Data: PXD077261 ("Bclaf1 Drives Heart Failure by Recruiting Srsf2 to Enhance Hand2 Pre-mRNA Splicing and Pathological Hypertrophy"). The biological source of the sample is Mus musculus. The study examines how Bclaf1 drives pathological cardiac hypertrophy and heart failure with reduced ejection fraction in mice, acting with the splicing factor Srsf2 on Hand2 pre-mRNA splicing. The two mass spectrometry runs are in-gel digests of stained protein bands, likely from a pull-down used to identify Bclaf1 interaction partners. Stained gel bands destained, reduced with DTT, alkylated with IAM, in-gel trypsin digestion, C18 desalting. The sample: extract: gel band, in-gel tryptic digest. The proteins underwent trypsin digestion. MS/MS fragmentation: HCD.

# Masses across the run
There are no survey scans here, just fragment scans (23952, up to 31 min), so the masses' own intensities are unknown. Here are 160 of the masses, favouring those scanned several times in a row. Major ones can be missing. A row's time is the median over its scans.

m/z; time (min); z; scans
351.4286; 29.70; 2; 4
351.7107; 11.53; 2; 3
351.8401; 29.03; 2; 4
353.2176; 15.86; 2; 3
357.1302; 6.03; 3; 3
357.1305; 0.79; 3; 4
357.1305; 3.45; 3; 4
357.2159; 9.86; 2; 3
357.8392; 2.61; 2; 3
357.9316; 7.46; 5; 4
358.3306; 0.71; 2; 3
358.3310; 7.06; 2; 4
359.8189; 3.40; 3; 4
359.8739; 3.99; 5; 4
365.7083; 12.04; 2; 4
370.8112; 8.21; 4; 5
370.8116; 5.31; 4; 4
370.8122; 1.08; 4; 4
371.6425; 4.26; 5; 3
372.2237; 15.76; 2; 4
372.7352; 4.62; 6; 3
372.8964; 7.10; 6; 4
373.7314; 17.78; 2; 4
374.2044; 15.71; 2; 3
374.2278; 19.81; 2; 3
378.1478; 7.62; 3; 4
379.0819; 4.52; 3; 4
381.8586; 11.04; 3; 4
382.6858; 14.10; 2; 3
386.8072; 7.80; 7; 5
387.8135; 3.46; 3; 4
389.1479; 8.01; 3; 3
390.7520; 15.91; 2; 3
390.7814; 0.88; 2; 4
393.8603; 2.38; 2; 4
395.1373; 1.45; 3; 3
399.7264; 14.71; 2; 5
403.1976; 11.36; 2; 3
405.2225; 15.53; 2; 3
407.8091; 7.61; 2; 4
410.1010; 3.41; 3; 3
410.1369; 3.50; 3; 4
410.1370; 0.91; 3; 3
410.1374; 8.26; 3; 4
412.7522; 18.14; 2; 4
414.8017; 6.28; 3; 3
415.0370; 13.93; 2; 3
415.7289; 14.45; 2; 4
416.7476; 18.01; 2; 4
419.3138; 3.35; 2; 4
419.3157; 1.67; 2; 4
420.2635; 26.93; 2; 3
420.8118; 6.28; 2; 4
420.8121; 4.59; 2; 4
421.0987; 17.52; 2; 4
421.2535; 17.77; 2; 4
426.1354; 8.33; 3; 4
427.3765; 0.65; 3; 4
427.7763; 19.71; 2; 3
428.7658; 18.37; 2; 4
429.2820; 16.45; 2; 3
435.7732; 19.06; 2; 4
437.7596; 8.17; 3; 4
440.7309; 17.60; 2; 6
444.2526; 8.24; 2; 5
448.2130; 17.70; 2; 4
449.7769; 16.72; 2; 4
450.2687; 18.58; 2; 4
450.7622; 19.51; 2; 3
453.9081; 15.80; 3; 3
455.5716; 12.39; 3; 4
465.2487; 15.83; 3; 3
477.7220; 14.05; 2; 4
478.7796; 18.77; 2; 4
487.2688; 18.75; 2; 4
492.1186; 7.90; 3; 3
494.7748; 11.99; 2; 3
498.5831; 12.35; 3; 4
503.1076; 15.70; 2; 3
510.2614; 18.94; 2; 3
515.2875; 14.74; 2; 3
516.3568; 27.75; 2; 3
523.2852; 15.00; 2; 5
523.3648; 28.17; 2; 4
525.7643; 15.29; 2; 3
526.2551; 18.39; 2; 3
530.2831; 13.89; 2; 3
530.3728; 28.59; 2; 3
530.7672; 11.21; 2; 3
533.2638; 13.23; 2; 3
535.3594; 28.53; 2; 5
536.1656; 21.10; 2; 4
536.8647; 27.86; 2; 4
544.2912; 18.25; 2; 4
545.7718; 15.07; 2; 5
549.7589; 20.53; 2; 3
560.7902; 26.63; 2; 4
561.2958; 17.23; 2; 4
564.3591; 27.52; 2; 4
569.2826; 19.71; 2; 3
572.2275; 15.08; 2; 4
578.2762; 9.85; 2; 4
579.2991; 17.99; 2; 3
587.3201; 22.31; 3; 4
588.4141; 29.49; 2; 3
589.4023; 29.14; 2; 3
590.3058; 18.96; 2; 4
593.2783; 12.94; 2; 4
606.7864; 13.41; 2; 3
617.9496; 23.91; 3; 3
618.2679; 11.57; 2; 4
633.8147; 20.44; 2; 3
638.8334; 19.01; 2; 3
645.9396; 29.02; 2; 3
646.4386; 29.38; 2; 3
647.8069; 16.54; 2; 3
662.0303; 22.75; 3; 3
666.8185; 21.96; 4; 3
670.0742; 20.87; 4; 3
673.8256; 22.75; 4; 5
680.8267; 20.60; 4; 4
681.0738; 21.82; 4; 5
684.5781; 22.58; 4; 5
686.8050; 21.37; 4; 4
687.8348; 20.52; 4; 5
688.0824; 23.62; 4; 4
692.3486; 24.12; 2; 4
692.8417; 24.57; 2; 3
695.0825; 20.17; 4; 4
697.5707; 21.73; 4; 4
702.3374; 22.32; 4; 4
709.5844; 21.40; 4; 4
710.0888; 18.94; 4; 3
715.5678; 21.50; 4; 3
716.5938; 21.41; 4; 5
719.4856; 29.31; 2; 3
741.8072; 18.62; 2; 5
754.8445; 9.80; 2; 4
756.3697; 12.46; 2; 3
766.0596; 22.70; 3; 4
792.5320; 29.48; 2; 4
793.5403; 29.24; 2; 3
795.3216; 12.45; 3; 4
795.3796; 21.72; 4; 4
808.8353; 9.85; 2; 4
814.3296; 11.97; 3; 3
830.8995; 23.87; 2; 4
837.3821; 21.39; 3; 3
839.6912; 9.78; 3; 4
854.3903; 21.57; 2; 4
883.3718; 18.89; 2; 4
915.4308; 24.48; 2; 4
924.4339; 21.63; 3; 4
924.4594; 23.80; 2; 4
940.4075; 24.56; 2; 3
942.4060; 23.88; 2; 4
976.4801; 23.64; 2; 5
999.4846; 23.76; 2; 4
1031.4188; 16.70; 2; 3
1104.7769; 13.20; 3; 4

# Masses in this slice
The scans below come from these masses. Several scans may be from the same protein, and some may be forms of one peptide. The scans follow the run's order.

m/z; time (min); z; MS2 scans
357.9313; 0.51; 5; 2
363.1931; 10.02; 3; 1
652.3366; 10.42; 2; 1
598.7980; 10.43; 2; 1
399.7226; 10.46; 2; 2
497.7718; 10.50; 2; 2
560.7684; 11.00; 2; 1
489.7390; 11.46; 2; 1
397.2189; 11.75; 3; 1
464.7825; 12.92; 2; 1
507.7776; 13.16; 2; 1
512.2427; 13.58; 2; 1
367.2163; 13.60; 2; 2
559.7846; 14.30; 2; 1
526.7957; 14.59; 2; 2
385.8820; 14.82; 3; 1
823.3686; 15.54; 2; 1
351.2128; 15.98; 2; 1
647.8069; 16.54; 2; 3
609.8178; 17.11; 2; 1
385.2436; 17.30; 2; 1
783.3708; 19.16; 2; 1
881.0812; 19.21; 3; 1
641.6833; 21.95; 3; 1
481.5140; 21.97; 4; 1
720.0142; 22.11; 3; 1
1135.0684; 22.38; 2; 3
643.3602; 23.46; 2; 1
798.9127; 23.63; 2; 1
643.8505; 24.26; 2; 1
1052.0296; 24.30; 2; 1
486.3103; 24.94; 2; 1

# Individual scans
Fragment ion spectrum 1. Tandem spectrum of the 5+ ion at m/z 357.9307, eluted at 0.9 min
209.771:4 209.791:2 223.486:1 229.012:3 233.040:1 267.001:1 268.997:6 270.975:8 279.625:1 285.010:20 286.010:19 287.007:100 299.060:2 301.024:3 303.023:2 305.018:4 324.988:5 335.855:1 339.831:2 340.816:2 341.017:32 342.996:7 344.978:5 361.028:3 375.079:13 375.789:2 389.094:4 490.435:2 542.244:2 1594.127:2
Best match: no reliable match

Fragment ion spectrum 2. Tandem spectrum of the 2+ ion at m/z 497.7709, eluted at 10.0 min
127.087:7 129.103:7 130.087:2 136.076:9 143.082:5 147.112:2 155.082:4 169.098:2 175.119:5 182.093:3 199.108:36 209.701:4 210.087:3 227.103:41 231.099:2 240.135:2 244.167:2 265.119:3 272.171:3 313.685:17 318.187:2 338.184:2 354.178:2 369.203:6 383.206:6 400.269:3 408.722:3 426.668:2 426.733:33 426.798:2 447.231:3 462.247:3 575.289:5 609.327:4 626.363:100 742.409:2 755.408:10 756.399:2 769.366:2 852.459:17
Best match: AAPEPERPK (99%)
Fragment matches:
m/z 147.11: y1
m/z 244.17: y2
m/z 400.27: y3
m/z 626.36: y5
m/z 313.69: y5 2+
m/z 755.41: y6
m/z 852.46: y7
m/z 426.73: y7 2+
m/z 462.25: y8 2+
m/z 143.08: b2
m/z 240.14: b3
m/z 129.10: y1-H2O
m/z 130.09: y1-NH3
m/z 609.33: y5-NH3
m/z 369.20: y6-H2O 2+
m/z 169.10: internal-AP
m/z 199.11: internal-PE-CO
m/z 227.10: internal-PE
m/z 383.21: internal-PER

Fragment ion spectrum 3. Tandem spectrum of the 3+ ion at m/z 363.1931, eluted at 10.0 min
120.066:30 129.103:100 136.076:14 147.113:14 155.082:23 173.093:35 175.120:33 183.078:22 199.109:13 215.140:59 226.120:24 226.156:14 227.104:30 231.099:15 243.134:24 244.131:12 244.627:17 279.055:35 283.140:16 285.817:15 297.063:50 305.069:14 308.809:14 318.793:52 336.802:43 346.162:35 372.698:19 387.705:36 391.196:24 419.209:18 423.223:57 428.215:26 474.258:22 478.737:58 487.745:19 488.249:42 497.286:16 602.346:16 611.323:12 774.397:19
Best match: LEAGDKKPET (99%)
Fragment matches:
m/z 120.07: y1
m/z 346.16: y3
m/z 474.26: y4
m/z 602.35: y5
m/z 774.40: y7
m/z 387.71: y7 2+
m/z 423.22: y8 2+
m/z 487.75: y9 2+
m/z 243.13: b2
m/z 231.10: y2-H2O
m/z 478.74: y9-H2O 2+
m/z 215.14: a2

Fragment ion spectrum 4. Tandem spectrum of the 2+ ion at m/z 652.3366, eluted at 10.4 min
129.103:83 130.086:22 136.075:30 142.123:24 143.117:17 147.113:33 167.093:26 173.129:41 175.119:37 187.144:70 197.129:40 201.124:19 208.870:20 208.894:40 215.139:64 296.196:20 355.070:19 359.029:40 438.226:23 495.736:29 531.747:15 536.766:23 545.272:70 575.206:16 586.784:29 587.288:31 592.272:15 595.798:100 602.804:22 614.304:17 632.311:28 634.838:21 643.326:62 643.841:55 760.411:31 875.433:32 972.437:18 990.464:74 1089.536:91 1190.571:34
Best match: ITVDDKH[Carbamidomethyl]YQK (70%)
Fragment matches:
m/z 147.11: y1
m/z 632.31: y4
m/z 760.41: y5
m/z 875.43: y6
m/z 438.23: y6 2+
m/z 990.46: y7
m/z 495.74: y7 2+
m/z 1089.54: y8
m/z 545.27: y8 2+
m/z 1190.57: y9
m/z 595.80: y9 2+
m/z 215.14: b2
m/z 129.10: y1-H2O
m/z 130.09: y1-NH3
m/z 614.30: y4-H2O
m/z 972.44: y7-H2O
m/z 536.77: y8-NH3 2+
m/z 586.78: y9-H2O 2+
m/z 587.29: y9-NH3 2+
m/z 197.13: b2-H2O
m/z 296.20: b3-H2O
m/z 187.14: a2
m/z 643.33: parent-H2O 2+
m/z 173.13: internal-TV-CO
m/z 201.12: internal-TV
m/z 136.08: Y immonium

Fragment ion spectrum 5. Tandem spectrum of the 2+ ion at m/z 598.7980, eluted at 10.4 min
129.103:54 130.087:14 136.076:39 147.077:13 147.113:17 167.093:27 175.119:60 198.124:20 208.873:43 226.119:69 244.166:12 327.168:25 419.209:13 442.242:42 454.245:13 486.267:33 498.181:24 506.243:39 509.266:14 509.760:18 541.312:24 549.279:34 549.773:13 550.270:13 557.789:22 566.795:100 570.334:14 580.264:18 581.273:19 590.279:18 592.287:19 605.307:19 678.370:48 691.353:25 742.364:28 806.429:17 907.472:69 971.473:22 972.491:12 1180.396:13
Best match: PQTQHVSPM[Oxidation]R (98%)
Fragment matches:
m/z 175.12: y1
m/z 419.21: y3
m/z 506.24: y4
m/z 605.31: y5
m/z 742.36: y6
m/z 971.47: y8
m/z 550.27: y9 2+
m/z 226.12: b2
m/z 327.17: b3
m/z 592.29: b5
m/z 691.35: b6
m/z 442.24: y4-CH4SO
m/z 541.31: y5-CH4SO
m/z 678.37: y6-CH4SO
m/z 806.43: y7-CH4SO
m/z 907.47: y8-CH4SO
m/z 198.12: a2
m/z 566.80: parent-CH4SO 2+
m/z 590.28: parent-NH3 2+

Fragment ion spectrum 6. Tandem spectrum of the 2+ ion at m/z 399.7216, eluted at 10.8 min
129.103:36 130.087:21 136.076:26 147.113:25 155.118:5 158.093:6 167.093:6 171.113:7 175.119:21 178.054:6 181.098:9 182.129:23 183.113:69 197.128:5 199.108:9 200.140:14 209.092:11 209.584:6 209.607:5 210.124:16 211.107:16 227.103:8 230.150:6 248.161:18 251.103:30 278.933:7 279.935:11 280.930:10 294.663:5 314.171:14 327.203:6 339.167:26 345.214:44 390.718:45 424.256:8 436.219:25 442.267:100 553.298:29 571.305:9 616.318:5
Best match: QVEPPTK (99%)
Fragment matches:
m/z 147.11: y1
m/z 248.16: y2
m/z 345.21: y3
m/z 442.27: y4
m/z 571.31: y5
m/z 129.10: y1-H2O
m/z 130.09: y1-NH3
m/z 230.15: y2-H2O
m/z 327.20: y3-H2O
m/z 424.26: y4-H2O
m/z 553.30: y5-H2O
m/z 210.12: b2-H2O
m/z 211.11: b2-NH3
m/z 339.17: b3-H2O
m/z 436.22: b4-H2O
m/z 200.14: a2
m/z 390.72: parent-H2O 2+
m/z 171.11: internal-PT-CO
m/z 181.10: internal-PT-H2O
m/z 199.11: internal-PT
m/z 209.09: internal-EP-H2O
m/z 227.10: internal-EP

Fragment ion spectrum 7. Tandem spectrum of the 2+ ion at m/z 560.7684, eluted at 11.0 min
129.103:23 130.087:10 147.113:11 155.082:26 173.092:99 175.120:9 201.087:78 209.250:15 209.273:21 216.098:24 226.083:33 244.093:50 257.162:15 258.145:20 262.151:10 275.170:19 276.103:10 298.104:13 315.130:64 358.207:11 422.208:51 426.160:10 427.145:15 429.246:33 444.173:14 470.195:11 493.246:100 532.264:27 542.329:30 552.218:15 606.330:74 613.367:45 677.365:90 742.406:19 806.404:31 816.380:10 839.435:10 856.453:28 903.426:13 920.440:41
Best match: AENEALAM[Oxidation]QK (99%)
Fragment matches:
m/z 147.11: y1
m/z 275.17: y2
m/z 422.21: y3
m/z 493.25: y4
m/z 606.33: y5
m/z 677.37: y6
m/z 806.40: y7
m/z 201.09: b2
m/z 315.13: b3
m/z 444.17: b4
m/z 129.10: y1-H2O
m/z 130.09: y1-NH3
m/z 257.16: y2-H2O
m/z 258.15: y2-NH3
m/z 358.21: y3-CH4SO
m/z 429.25: y4-CH4SO
m/z 542.33: y5-CH4SO
m/z 613.37: y6-CH4SO
m/z 742.41: y7-CH4SO
m/z 856.45: y8-CH4SO
m/z 903.43: y8-NH3
m/z 298.10: b3-NH3
m/z 426.16: b4-H2O
m/z 427.15: b4-NH3
m/z 173.09: a2
m/z 216.10: internal-EN-CO
m/z 226.08: internal-EN-H2O
m/z 244.09: internal-EN
m/z 276.10: internal-M[Oxidation]Q

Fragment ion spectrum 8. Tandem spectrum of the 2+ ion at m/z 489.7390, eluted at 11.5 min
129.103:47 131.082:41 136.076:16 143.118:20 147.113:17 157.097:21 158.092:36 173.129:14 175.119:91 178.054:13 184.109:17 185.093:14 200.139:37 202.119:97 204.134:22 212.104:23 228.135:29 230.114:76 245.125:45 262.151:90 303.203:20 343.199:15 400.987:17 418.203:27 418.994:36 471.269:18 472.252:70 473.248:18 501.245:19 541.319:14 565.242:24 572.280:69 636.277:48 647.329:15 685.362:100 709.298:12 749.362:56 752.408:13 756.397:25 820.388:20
Best match: [Carbamidomethyl]-TALAM[Oxidation]GADR (85%)
Fragment matches:
m/z 175.12: y1
m/z 418.20: y4
m/z 565.24: y5
m/z 636.28: y6
m/z 749.36: y7
m/z 820.39: y8
m/z 230.11: b2
m/z 343.20: b3
m/z 158.09: y1-NH3
m/z 501.25: y5-CH4SO
m/z 572.28: y6-CH4SO
m/z 685.36: y7-CH4SO
m/z 756.40: y8-CH4SO
m/z 212.10: b2-H2O
m/z 131.08: a1
m/z 202.12: a2

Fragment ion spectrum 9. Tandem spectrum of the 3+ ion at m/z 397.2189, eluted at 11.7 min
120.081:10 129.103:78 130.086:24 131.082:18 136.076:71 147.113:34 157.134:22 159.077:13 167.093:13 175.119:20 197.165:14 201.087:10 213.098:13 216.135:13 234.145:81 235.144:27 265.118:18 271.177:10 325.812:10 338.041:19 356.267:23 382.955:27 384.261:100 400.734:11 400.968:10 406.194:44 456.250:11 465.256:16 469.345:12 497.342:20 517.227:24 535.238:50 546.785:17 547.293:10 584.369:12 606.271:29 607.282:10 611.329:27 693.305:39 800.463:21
Best match: KAAIISAEGDSK (99%)
Fragment matches:
m/z 147.11: y1
m/z 234.15: y2
m/z 406.19: y4
m/z 535.24: y5
m/z 606.27: y6
m/z 693.31: y7
m/z 271.18: b3
m/z 384.26: b4
m/z 497.34: b5
m/z 129.10: y1-H2O
m/z 130.09: y1-NH3
m/z 216.14: y2-H2O
m/z 517.23: y5-H2O
m/z 356.27: a4
m/z 131.08: internal-SA-CO
m/z 159.08: internal-SA
m/z 201.09: internal-AE

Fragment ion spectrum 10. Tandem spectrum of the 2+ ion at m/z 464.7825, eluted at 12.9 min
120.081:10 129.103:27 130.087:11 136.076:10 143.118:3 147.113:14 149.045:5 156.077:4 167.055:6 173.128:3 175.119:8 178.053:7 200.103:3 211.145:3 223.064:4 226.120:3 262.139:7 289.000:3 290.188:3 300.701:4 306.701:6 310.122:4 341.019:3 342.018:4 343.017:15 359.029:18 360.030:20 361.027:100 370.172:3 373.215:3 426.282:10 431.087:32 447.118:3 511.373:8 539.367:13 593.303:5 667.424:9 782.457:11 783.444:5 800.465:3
Best match: [Carbamidomethyl]-RLVIQDK (40%)
Fragment matches:
m/z 147.11: y1
m/z 262.14: y2
m/z 426.28: b3
m/z 539.37: b4
m/z 667.42: b5
m/z 782.46: b6
m/z 129.10: y1-H2O
m/z 130.09: y1-NH3
m/z 511.37: a4

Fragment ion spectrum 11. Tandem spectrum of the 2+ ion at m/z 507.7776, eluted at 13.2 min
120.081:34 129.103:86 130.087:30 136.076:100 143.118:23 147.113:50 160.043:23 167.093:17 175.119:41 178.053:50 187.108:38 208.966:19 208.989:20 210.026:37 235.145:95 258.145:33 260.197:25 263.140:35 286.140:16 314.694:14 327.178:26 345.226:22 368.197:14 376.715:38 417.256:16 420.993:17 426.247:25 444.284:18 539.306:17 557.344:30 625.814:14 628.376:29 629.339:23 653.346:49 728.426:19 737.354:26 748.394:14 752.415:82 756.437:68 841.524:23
Best match: YVVNH[Carbamidomethyl]LGR (90%)
Fragment matches:
m/z 175.12: y1
m/z 345.23: y3
m/z 539.31: y4
m/z 653.35: y5
m/z 327.18: y5 2+
m/z 752.42: y6
m/z 376.72: y6 2+
m/z 426.25: y7 2+
m/z 263.14: b2
m/z 368.20: y6-NH3 2+
m/z 235.15: a2
m/z 136.08: Y immonium

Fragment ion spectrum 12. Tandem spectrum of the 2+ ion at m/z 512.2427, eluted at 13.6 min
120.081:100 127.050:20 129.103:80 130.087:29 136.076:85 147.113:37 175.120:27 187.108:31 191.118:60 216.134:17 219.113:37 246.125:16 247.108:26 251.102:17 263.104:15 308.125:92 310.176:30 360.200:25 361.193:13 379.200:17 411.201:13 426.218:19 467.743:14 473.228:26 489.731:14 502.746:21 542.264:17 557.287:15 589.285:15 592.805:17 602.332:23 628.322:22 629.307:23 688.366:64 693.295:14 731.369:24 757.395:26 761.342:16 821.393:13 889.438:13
Best match: [Carbamidomethyl]-DYSKYYK (50%); or D[Carbamidomethyl]YSKYYK (35%)
Too few site-determining ions to place the modification firmly.
Fragment matches for the first candidate:
m/z 147.11: y1
m/z 310.18: y2
m/z 688.37: y5
m/z 426.22: y6 2+
m/z 129.10: y1-H2O
m/z 130.09: y1-NH3
m/z 308.13: a2
m/z 379.20: internal-YSK
m/z 542.26: internal-YSKY
m/z 136.08: Y immonium

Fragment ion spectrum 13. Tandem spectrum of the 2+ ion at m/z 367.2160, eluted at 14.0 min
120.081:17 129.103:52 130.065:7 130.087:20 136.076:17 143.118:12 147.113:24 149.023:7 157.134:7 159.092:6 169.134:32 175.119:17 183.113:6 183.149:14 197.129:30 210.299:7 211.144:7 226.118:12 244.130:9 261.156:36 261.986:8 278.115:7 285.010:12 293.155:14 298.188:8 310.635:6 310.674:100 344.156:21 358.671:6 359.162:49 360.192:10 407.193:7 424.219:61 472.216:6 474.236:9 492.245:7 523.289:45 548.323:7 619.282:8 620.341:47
Best match: IPVYGGK (99%)
Fragment matches:
m/z 147.11: y1
m/z 261.16: y3
m/z 424.22: y4
m/z 523.29: y5
m/z 620.34: y6
m/z 310.67: y6 2+
m/z 211.14: b2
m/z 129.10: y1-H2O
m/z 130.09: y1-NH3
m/z 244.13: y3-NH3
m/z 407.19: y4-NH3
m/z 183.15: a2
m/z 169.13: internal-PV-CO
m/z 197.13: internal-PV
m/z 278.12: internal-YGG
m/z 360.19: internal-PVY
m/z 474.24: internal-PVYGG
m/z 136.08: Y immonium

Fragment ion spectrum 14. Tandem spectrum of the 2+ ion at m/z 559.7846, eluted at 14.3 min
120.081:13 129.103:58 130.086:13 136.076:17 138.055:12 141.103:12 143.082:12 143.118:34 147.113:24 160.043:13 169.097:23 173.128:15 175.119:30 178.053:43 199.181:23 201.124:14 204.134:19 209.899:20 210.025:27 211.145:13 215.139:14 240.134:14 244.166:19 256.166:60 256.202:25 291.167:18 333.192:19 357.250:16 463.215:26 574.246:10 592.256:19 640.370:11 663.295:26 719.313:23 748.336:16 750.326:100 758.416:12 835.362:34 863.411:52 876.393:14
Best match: AAIISAEGD[Carbamidomethyl]SK (40%)
Fragment matches:
m/z 147.11: y1
m/z 463.22: y4
m/z 592.26: y5
m/z 663.30: y6
m/z 750.33: y7
m/z 863.41: y8
m/z 143.08: b2
m/z 256.17: b3
m/z 129.10: y1-H2O
m/z 130.09: y1-NH3
m/z 574.25: y5-H2O

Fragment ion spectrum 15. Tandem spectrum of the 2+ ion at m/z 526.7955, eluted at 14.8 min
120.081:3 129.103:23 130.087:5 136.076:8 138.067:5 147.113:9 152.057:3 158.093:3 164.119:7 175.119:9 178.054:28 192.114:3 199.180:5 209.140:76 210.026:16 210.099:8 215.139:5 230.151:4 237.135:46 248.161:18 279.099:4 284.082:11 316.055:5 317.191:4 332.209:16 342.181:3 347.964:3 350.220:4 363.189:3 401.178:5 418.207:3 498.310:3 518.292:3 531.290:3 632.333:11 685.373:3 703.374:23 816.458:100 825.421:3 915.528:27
Best match: HVLATLGE[Carbamidomethyl]R (75%)
Fragment matches:
m/z 175.12: y1
m/z 418.21: y3
m/z 531.29: y4
m/z 632.33: y5
m/z 703.37: y6
m/z 816.46: y7
m/z 915.53: y8
m/z 237.14: b2
m/z 350.22: b3
m/z 158.09: y1-NH3
m/z 401.18: y3-NH3
m/z 332.21: b3-H2O
m/z 209.14: a2
m/z 215.14: internal-TL

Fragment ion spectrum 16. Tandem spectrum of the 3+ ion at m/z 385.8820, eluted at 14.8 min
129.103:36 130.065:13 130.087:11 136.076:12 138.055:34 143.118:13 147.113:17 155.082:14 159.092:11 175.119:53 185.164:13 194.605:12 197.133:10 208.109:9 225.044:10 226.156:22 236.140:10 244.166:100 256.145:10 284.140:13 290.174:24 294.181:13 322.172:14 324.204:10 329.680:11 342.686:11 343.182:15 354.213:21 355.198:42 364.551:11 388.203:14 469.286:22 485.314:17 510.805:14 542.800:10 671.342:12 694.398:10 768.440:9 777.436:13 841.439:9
Best match: [Carbamidomethyl]-AMKPWIQPK (40%); or AMK[Carbamidomethyl]PWIQPK (20%); or AM[Carbamidomethyl]KPWIQPK (15%)
Too few site-determining ions to place the modification firmly.
Fragment matches for the first candidate:
m/z 147.11: y1
m/z 244.17: y2
m/z 485.31: y4
m/z 768.44: y6
m/z 388.20: b3
m/z 194.61: b3 2+
m/z 671.34: b5
m/z 129.10: y1-H2O
m/z 130.09: y1-NH3
m/z 226.16: y2-H2O
m/z 354.21: y3-H2O
m/z 355.20: y3-NH3
m/z 159.09: W immonium

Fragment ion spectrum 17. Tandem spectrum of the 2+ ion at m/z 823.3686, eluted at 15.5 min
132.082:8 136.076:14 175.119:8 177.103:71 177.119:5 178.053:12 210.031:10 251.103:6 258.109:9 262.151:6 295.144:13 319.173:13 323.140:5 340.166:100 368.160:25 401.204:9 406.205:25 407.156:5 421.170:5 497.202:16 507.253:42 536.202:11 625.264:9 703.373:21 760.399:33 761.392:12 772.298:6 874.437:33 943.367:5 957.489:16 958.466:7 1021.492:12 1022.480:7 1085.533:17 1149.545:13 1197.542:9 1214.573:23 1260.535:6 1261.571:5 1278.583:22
Best match: [Carbamidomethyl]-FYEQM[Oxidation]NGPVTSGSR (70%)
Fragment matches:
m/z 175.12: y1
m/z 262.15: y2
m/z 319.17: y3
m/z 406.21: y4
m/z 507.25: y5
m/z 703.37: y7
m/z 760.40: y8
m/z 874.44: y9
m/z 1149.55: y11
m/z 1278.58: y12
m/z 368.16: b2
m/z 497.20: b3
m/z 625.26: b4
m/z 772.30: b5
m/z 943.37: b7
m/z 1085.53: y11-CH4SO
m/z 1214.57: y12-CH4SO
m/z 177.10: a1
m/z 340.17: a2
m/z 258.11: internal-EQ
m/z 421.17: internal-YEQ
m/z 136.08: Y immonium

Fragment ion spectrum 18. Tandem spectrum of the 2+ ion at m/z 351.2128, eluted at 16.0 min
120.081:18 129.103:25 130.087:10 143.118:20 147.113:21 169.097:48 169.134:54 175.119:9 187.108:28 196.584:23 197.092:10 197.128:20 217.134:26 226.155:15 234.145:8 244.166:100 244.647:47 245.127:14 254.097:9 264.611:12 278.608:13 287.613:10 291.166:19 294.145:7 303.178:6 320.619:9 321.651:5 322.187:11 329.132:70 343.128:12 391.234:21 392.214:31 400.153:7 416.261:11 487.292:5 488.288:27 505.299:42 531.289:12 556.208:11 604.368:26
Best match: PVITGSK (99%)
Fragment matches:
m/z 147.11: y1
m/z 234.15: y2
m/z 291.17: y3
m/z 392.21: y4
m/z 505.30: y5
m/z 604.37: y6
m/z 197.13: b2
m/z 129.10: y1-H2O
m/z 130.09: y1-NH3
m/z 487.29: y5-H2O
m/z 169.13: a2

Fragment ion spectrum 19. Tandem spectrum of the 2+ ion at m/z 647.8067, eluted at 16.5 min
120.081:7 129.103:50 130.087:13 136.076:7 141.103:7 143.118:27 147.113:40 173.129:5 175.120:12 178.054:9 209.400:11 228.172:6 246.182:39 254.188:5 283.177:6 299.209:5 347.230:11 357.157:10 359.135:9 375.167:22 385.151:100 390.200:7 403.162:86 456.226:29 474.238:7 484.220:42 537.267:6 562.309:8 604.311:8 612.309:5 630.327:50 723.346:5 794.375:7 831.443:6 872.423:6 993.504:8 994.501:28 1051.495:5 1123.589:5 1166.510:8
Best match: KDAE[Carbamidomethyl]AWFNEK (30%); or KD[Carbamidomethyl]AEAWFNEK (5%)
Too few site-determining ions to place the modification firmly.
Fragment matches for the first candidate:
m/z 147.11: y1
m/z 390.20: y3
m/z 537.27: y4
m/z 723.35: y5
m/z 1166.51: y9
m/z 129.10: y1-H2O
m/z 130.09: y1-NH3
m/z 120.08: F immonium

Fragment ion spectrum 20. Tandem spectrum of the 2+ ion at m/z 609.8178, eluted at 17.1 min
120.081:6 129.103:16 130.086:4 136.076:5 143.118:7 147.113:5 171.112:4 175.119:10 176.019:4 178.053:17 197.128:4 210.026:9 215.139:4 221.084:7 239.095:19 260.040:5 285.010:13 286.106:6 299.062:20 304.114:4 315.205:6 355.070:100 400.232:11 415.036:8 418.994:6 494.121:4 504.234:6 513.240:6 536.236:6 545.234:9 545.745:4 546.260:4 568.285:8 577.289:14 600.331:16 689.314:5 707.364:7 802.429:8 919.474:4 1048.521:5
Best match: SSEIEETKPAK (75%)
Fragment matches:
m/z 147.11: y1
m/z 315.21: y3
m/z 802.43: y7
m/z 304.11: b3
m/z 129.10: y1-H2O
m/z 130.09: y1-NH3
m/z 286.11: b3-H2O

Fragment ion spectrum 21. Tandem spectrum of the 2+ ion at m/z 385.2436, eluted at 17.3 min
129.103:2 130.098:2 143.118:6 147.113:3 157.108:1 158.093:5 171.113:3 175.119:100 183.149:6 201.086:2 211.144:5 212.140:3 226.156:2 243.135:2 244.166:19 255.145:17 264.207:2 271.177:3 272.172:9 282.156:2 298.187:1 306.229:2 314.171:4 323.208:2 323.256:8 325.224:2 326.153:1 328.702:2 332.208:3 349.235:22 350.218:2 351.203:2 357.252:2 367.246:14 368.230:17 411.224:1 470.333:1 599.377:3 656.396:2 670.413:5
Best match: VAEILPK (90%)
Fragment matches:
m/z 147.11: y1
m/z 244.17: y2
m/z 357.25: y3
m/z 470.33: y4
m/z 599.38: y5
m/z 670.41: y6
m/z 171.11: b2
m/z 129.10: y1-H2O
m/z 226.16: y2-H2O
m/z 143.12: a2

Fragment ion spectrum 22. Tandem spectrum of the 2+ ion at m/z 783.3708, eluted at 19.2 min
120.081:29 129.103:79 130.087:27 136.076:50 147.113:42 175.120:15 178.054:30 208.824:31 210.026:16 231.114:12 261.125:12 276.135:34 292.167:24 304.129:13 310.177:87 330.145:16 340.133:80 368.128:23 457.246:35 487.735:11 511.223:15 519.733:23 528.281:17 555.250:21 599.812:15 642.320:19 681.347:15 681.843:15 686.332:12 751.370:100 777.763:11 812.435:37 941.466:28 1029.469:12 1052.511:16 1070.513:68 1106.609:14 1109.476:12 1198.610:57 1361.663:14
Best match: [Carbamidomethyl]-M[Oxidation]YKEEGLNAFYK (90%)
Fragment matches:
m/z 147.11: y1
m/z 310.18: y2
m/z 457.25: y3
m/z 528.28: y4
m/z 642.32: y5
m/z 812.44: y7
m/z 941.47: y8
m/z 1070.51: y9
m/z 1198.61: y10
m/z 599.81: y10 2+
m/z 1361.66: y11
m/z 681.35: y11 2+
m/z 368.13: b2
m/z 519.73: b8 2+
m/z 1109.48: b9
m/z 555.25: b9 2+
m/z 129.10: y1-H2O
m/z 130.09: y1-NH3
m/z 292.17: y2-H2O
m/z 1052.51: y9-H2O
m/z 304.13: b2-CH4SO
m/z 511.22: b8-NH3 2+
m/z 340.13: a2
m/z 751.37: parent-CH4SO 2+
m/z 120.08: F immonium
m/z 136.08: Y immonium
m/z 681.84: y11 2+ isotope

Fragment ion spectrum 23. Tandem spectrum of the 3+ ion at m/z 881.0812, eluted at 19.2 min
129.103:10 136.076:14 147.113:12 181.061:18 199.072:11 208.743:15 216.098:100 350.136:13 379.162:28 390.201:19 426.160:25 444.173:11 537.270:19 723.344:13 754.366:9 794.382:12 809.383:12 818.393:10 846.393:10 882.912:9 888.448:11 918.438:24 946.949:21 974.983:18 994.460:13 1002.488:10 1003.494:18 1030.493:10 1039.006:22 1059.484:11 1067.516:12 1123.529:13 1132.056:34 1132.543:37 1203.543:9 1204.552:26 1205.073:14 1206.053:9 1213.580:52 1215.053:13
Best match: SQYE[Carbamidomethyl]QLAEQNRKDAEAWFNEK (60%); or SQYEQLAE[Carbamidomethyl]QNRKDAEAWFNEK (10%)
Too few site-determining ions to place the modification firmly.
Fragment matches for the first candidate:
m/z 147.11: y1
m/z 390.20: y3
m/z 537.27: y4
m/z 723.34: y5
m/z 794.38: y6
m/z 994.46: y8
m/z 754.37: y12 2+
m/z 818.39: y13 2+
m/z 882.91: y14 2+
m/z 918.44: y15 2+
m/z 974.98: y16 2+
m/z 1039.01: y17 2+
m/z 1132.06: y18 2+
m/z 1213.58: y19 2+
m/z 216.10: b2
m/z 379.16: b3
m/z 129.10: y1-H2O
m/z 809.38: y13-H2O 2+
m/z 1030.49: y17-NH3 2+
m/z 1123.53: y18-NH3 2+
m/z 1204.55: y19-H2O 2+
m/z 1205.07: y19-NH3 2+
m/z 199.07: b2-NH3
m/z 350.14: internal-YE[Carbamidomethyl]
m/z 136.08: Y immonium

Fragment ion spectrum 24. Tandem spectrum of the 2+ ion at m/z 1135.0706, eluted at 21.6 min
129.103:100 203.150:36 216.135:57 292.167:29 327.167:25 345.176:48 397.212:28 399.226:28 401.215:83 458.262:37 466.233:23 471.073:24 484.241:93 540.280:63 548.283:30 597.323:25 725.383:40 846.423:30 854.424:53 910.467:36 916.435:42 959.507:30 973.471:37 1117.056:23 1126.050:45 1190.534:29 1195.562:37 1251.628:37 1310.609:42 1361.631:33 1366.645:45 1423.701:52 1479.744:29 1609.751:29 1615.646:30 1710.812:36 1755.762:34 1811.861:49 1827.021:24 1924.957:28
Best match: SKELTTE[Carbamidomethyl]IDNNIEQISSYK (90%)
Fragment matches:
m/z 397.21: y3
m/z 484.24: y4
m/z 597.32: y5
m/z 725.38: y6
m/z 854.42: y7
m/z 1310.61: y11
m/z 1423.70: y12
m/z 1609.75: y13
m/z 1710.81: y14
m/z 1811.86: y15
m/z 1924.96: y16
m/z 216.14: b2
m/z 345.18: b3
m/z 458.26: b4
m/z 846.42: b7
m/z 959.51: b8
m/z 129.10: y1-H2O
m/z 292.17: y2-H2O
m/z 466.23: y4-H2O
m/z 327.17: b3-H2O
m/z 1126.05: parent-H2O 2+

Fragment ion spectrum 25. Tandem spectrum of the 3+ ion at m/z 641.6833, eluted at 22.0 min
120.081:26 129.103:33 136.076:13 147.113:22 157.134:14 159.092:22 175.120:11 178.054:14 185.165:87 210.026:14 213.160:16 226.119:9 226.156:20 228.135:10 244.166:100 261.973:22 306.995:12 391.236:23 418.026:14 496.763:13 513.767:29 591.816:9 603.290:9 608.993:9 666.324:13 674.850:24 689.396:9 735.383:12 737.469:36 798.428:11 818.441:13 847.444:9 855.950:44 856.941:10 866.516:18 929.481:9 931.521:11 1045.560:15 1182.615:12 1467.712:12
Best match: VIDKDGIHNLENIAFPK (99%)
Fragment matches:
m/z 147.11: y1
m/z 244.17: y2
m/z 391.24: y3
m/z 689.40: y6
m/z 818.44: y7
m/z 931.52: y8
m/z 1045.56: y9
m/z 1182.62: y10
m/z 591.82: y10 2+
m/z 798.43: y14 2+
m/z 855.95: y15 2+
m/z 213.16: b2
m/z 496.76: b9 2+
m/z 674.85: b12 2+
m/z 129.10: y1-H2O
m/z 226.16: y2-H2O
m/z 847.44: y15-NH3 2+
m/z 666.32: b12-NH3 2+
m/z 185.17: a2
m/z 228.14: internal-NL
m/z 120.08: F immonium

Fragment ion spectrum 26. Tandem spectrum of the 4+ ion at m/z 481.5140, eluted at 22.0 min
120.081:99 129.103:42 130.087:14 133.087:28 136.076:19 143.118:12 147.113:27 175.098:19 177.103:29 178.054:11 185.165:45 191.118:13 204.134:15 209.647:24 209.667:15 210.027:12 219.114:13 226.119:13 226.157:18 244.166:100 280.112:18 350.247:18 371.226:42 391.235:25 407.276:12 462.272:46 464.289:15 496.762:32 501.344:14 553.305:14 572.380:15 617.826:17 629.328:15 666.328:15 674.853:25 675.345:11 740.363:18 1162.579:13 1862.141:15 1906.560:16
The same neutral mass as scan 25, in a different charge state and at about the same time. Shared peaks include scan 25's b9 2+, b12 2+, y1, y2 and y3.
Best match: VIDKDGIHNLENIAFPK (99%)
Fragment matches:
m/z 147.11: y1
m/z 244.17: y2
m/z 391.24: y3
m/z 462.27: y4
m/z 496.76: b9 2+
m/z 553.31: b10 2+
m/z 617.83: b11 2+
m/z 674.85: b12 2+
m/z 129.10: y1-H2O
m/z 130.09: y1-NH3
m/z 226.16: y2-H2O
m/z 185.17: a2
m/z 191.12: internal-AF-CO
m/z 219.11: internal-AF
m/z 120.08: F immonium

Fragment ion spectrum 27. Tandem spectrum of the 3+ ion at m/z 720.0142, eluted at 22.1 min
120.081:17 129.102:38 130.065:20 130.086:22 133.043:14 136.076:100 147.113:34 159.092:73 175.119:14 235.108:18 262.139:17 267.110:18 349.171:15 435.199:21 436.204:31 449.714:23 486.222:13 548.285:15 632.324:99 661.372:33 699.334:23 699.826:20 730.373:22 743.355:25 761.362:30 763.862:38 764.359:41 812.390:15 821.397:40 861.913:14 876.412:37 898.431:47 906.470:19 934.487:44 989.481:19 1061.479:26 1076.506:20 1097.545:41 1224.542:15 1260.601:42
Best match: RYDLLC[Carbamidomethyl]LYYHEPVSSDK (99%)
Fragment matches:
m/z 147.11: y1
m/z 262.14: y2
m/z 349.17: y3
m/z 436.20: y4
m/z 632.32: y6
m/z 761.36: y7
m/z 898.43: y8
m/z 449.71: y8 2+
m/z 1061.48: y9
m/z 1224.54: y10
m/z 435.20: b3
m/z 548.29: b4
m/z 661.37: b5
m/z 821.40: b6
m/z 934.49: b7
m/z 1097.55: b8
m/z 1260.60: b9
m/z 699.33: b10 2+
m/z 763.86: b11 2+
m/z 812.39: b12 2+
m/z 861.91: b13 2+
m/z 129.10: y1-H2O
m/z 130.09: y1-NH3
m/z 743.36: y7-H2O
m/z 267.11: internal-HE
m/z 486.22: internal-PVSSD
m/z 133.04: C(cam) immonium
m/z 136.08: Y immonium
m/z 764.36: b11 2+ isotope

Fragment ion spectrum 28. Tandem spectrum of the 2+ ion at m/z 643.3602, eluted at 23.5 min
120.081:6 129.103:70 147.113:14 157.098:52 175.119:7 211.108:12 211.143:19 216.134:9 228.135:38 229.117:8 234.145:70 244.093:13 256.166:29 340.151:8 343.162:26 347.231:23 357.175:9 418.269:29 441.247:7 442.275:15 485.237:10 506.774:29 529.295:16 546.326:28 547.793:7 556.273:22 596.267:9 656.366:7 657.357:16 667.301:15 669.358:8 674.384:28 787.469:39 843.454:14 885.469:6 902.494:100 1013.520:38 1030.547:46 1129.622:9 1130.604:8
Best match: GVVQDLQQAISK (99%)
Fragment matches:
m/z 147.11: y1
m/z 234.15: y2
m/z 347.23: y3
m/z 418.27: y4
m/z 546.33: y5
m/z 674.38: y6
m/z 787.47: y7
m/z 902.49: y8
m/z 1030.55: y9
m/z 1129.62: y10
m/z 157.10: b2
m/z 256.17: b3
m/z 216.13: y2-H2O
m/z 529.30: y5-NH3
m/z 657.36: y6-NH3
m/z 885.47: y8-NH3
m/z 1013.52: y9-NH3
m/z 506.77: y9-H2O 2+
m/z 129.10: a2
m/z 228.14: internal-VQ
m/z 229.12: internal-DL
m/z 244.09: internal-QD
m/z 343.16: internal-VQD
m/z 357.18: internal-QDL
m/z 441.25: internal-LQQA
m/z 485.24: internal-QDLQ

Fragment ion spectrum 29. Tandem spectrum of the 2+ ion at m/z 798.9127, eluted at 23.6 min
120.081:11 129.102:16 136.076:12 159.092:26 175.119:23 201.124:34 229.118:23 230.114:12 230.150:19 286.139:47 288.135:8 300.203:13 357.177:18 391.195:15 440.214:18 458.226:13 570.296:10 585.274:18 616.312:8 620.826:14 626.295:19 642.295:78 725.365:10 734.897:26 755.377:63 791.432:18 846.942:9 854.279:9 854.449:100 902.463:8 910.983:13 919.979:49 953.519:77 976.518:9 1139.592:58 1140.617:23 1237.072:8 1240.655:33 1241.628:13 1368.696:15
Best match: DLGATWVVLGH[Carbamidomethyl]SER (70%)
Fragment matches:
m/z 175.12: y1
m/z 391.20: y3
m/z 585.27: y4
m/z 642.30: y5
m/z 755.38: y6
m/z 854.45: y7
m/z 953.52: y8
m/z 1139.59: y9
m/z 570.30: y9 2+
m/z 1240.66: y10
m/z 620.83: y10 2+
m/z 1368.70: y12
m/z 229.12: b2
m/z 286.14: b3
m/z 357.18: b4
m/z 458.23: b5
m/z 440.21: b5-H2O
m/z 626.30: b6-H2O
m/z 725.37: b7-H2O
m/z 201.12: a2
m/z 230.11: internal-GAT
m/z 288.14: internal-TW
m/z 159.09: W immonium

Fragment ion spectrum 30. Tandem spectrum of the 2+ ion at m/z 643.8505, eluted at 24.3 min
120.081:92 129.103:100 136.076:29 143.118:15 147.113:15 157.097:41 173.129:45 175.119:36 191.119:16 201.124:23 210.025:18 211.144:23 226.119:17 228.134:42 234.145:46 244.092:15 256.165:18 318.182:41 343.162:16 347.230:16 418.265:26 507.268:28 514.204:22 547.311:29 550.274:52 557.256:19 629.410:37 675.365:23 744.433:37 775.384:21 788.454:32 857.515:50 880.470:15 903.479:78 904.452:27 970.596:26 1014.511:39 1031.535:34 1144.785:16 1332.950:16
Against scan 28, this peptide measures about 0.98 Da heavier. The peaks in common include that scan's b2, b3, y1, y2, y3 and y4. Shifted by that mass: scan 28's y5 to 547.31, y6 to 675.37, y7 to 788.45, y8 to 903.48, y9 to 1031.54.
Best match: GVVQDLQQ[Deamidated]AISK (95%); or GVVQDLQ[Deamidated]QAISK (5%)
Too few site-determining ions to place the modification firmly.
Fragment matches for the first candidate:
m/z 147.11: y1
m/z 234.15: y2
m/z 347.23: y3
m/z 418.27: y4
m/z 547.31: y5
m/z 675.37: y6
m/z 788.45: y7
m/z 903.48: y8
m/z 1031.54: y9
m/z 157.10: b2
m/z 256.17: b3
m/z 1014.51: y9-NH3
m/z 507.27: y9-H2O 2+
m/z 129.10: a2
m/z 173.13: internal-IS-CO
m/z 201.12: internal-IS
m/z 228.13: internal-VQ
m/z 244.09: internal-QD
m/z 343.16: internal-VQD

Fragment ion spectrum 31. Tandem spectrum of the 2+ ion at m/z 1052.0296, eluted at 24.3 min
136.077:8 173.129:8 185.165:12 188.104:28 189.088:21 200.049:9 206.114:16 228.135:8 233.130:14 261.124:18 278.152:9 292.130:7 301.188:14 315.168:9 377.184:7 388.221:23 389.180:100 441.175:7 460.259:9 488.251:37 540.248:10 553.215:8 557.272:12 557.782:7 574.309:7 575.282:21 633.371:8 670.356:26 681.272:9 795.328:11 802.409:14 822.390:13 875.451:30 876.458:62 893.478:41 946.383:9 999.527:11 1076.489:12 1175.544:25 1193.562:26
Best match: no peptide assigned

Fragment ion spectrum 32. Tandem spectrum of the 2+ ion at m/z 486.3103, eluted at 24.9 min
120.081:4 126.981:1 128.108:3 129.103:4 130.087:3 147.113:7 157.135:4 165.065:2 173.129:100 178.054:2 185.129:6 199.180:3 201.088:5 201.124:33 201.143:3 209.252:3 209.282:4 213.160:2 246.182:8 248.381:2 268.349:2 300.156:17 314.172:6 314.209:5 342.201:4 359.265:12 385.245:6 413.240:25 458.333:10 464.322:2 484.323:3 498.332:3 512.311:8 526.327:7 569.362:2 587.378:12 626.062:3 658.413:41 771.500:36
Best match: SLLALAGKAK (90%)
Fragment matches:
m/z 147.11: y1
m/z 587.38: y6
m/z 658.41: y7
m/z 771.50: y8
m/z 201.12: b2
m/z 314.21: b3
m/z 385.25: b4
m/z 498.33: b5
m/z 569.36: b6
m/z 129.10: y1-H2O
m/z 130.09: y1-NH3
m/z 173.13: a2
m/z 157.14: internal-LA-CO
m/z 185.13: internal-LA

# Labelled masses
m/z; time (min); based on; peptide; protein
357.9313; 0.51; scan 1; no label; -
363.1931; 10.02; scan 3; LEAGDKKPET; Ndufs3
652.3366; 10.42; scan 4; ITVDDKH[Carbamidomethyl]YQK (uncertain); CSN1S2 of Bos taurus, a contaminant, if the peptide is right
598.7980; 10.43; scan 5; PQTQHVSPM[Oxidation]R; Eef1d
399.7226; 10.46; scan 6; QVEPPTK; Eef1d
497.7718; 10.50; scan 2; AAPEPERPK; Myl3
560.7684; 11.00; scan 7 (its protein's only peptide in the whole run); AENEALAM[Oxidation]QK; Bcap31 (rests on one peptide)
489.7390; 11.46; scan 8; [Carbamidomethyl]-TALAM[Oxidation]GADR; Etfb
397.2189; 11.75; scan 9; KAAIISAEGDSK; Phb1
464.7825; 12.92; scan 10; [Carbamidomethyl]-RLVIQDK (only a guess); Rpl5, if the peptide is right
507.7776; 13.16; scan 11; YVVNH[Carbamidomethyl]LGR; Ndufa9
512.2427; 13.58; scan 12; [Carbamidomethyl]-DYSKYYK (site uncertain); KRT10 of Homo sapiens (or a close relative), a contaminant
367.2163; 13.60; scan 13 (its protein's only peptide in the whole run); IPVYGGK; Col14a1 (rests on one peptide)
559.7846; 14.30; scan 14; AAIISAEGD[Carbamidomethyl]SK (only a guess); Phb1, if the peptide is right
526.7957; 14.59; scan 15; HVLATLGE[Carbamidomethyl]R (uncertain); Myl3, if the peptide is right
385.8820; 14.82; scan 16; [Carbamidomethyl]-AMKPWIQPK (only a guess); CSN1S2 of Bos taurus, a contaminant, if the peptide is right
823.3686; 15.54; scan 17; [Carbamidomethyl]-FYEQM[Oxidation]NGPVTSGSR (uncertain); Eef1d, if the peptide is right
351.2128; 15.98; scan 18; PVITGSK; Phb1
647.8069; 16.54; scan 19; KDAE[Carbamidomethyl]AWFNEK (only a guess); KRT10 of Homo sapiens (or a close relative), a contaminant, if the peptide is right
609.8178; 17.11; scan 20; SSEIEETKPAK (uncertain); Ndufa9, if the peptide is right
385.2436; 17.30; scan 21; VAEILPK; Ndufs3
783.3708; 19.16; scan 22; [Carbamidomethyl]-M[Oxidation]YKEEGLNAFYK; Slc25a3
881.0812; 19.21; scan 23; SQYE[Carbamidomethyl]QLAEQNRKDAEAWFNEK (uncertain); KRT10 of Homo sapiens (or a close relative), a contaminant, if the peptide is right
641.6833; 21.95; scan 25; VIDKDGIHNLENIAFPK; Psmb2
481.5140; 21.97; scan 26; VIDKDGIHNLENIAFPK; Psmb2
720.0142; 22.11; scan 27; RYDLLC[Carbamidomethyl]LYYHEPVSSDK; Casq2
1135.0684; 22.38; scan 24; SKELTTE[Carbamidomethyl]IDNNIEQISSYK; KRT10 of Homo sapiens (or a close relative), a contaminant
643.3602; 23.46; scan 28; GVVQDLQQAISK; Eef1d
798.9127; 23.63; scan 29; DLGATWVVLGH[Carbamidomethyl]SER (uncertain); Tpi1, if the peptide is right
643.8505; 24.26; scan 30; GVVQDLQQ[Deamidated]AISK (site uncertain); Eef1d
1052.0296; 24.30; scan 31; no label; -
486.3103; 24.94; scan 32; SLLALAGKAK; Cnn2

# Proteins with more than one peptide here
- Scans 3 and 21: 2 peptides of NADH dehydrogenase [ubiquinone] iron-sulfur protein 3, mitochondrial (Ndufs3, Q9DCT2). These scans cover residues 64-70 and 253-262 of its 263 residues.
- Scans 5, 6, 28 and 30: 3 peptides of Elongation factor 1-delta (Eef1d, P57776). These scans cover residues 96-107 and 127-143 of its 281 residues. Scan 17 may belong here too.
- Scans 9 and 18: 2 peptides of Prohibitin 1 (Phb1, P67778). These scans cover residues 77-83 and 208-219 of its 272 residues. Scan 14 may belong here too.
- Scans 12 and 24: 2 peptides of Keratin, type I cytoskeletal 10 (KRT10, P13645, Homo sapiens), a common contaminant. These scans cover residues 195-201 and 344-362 of its 584 residues. Scans 19 and 23 may belong here too.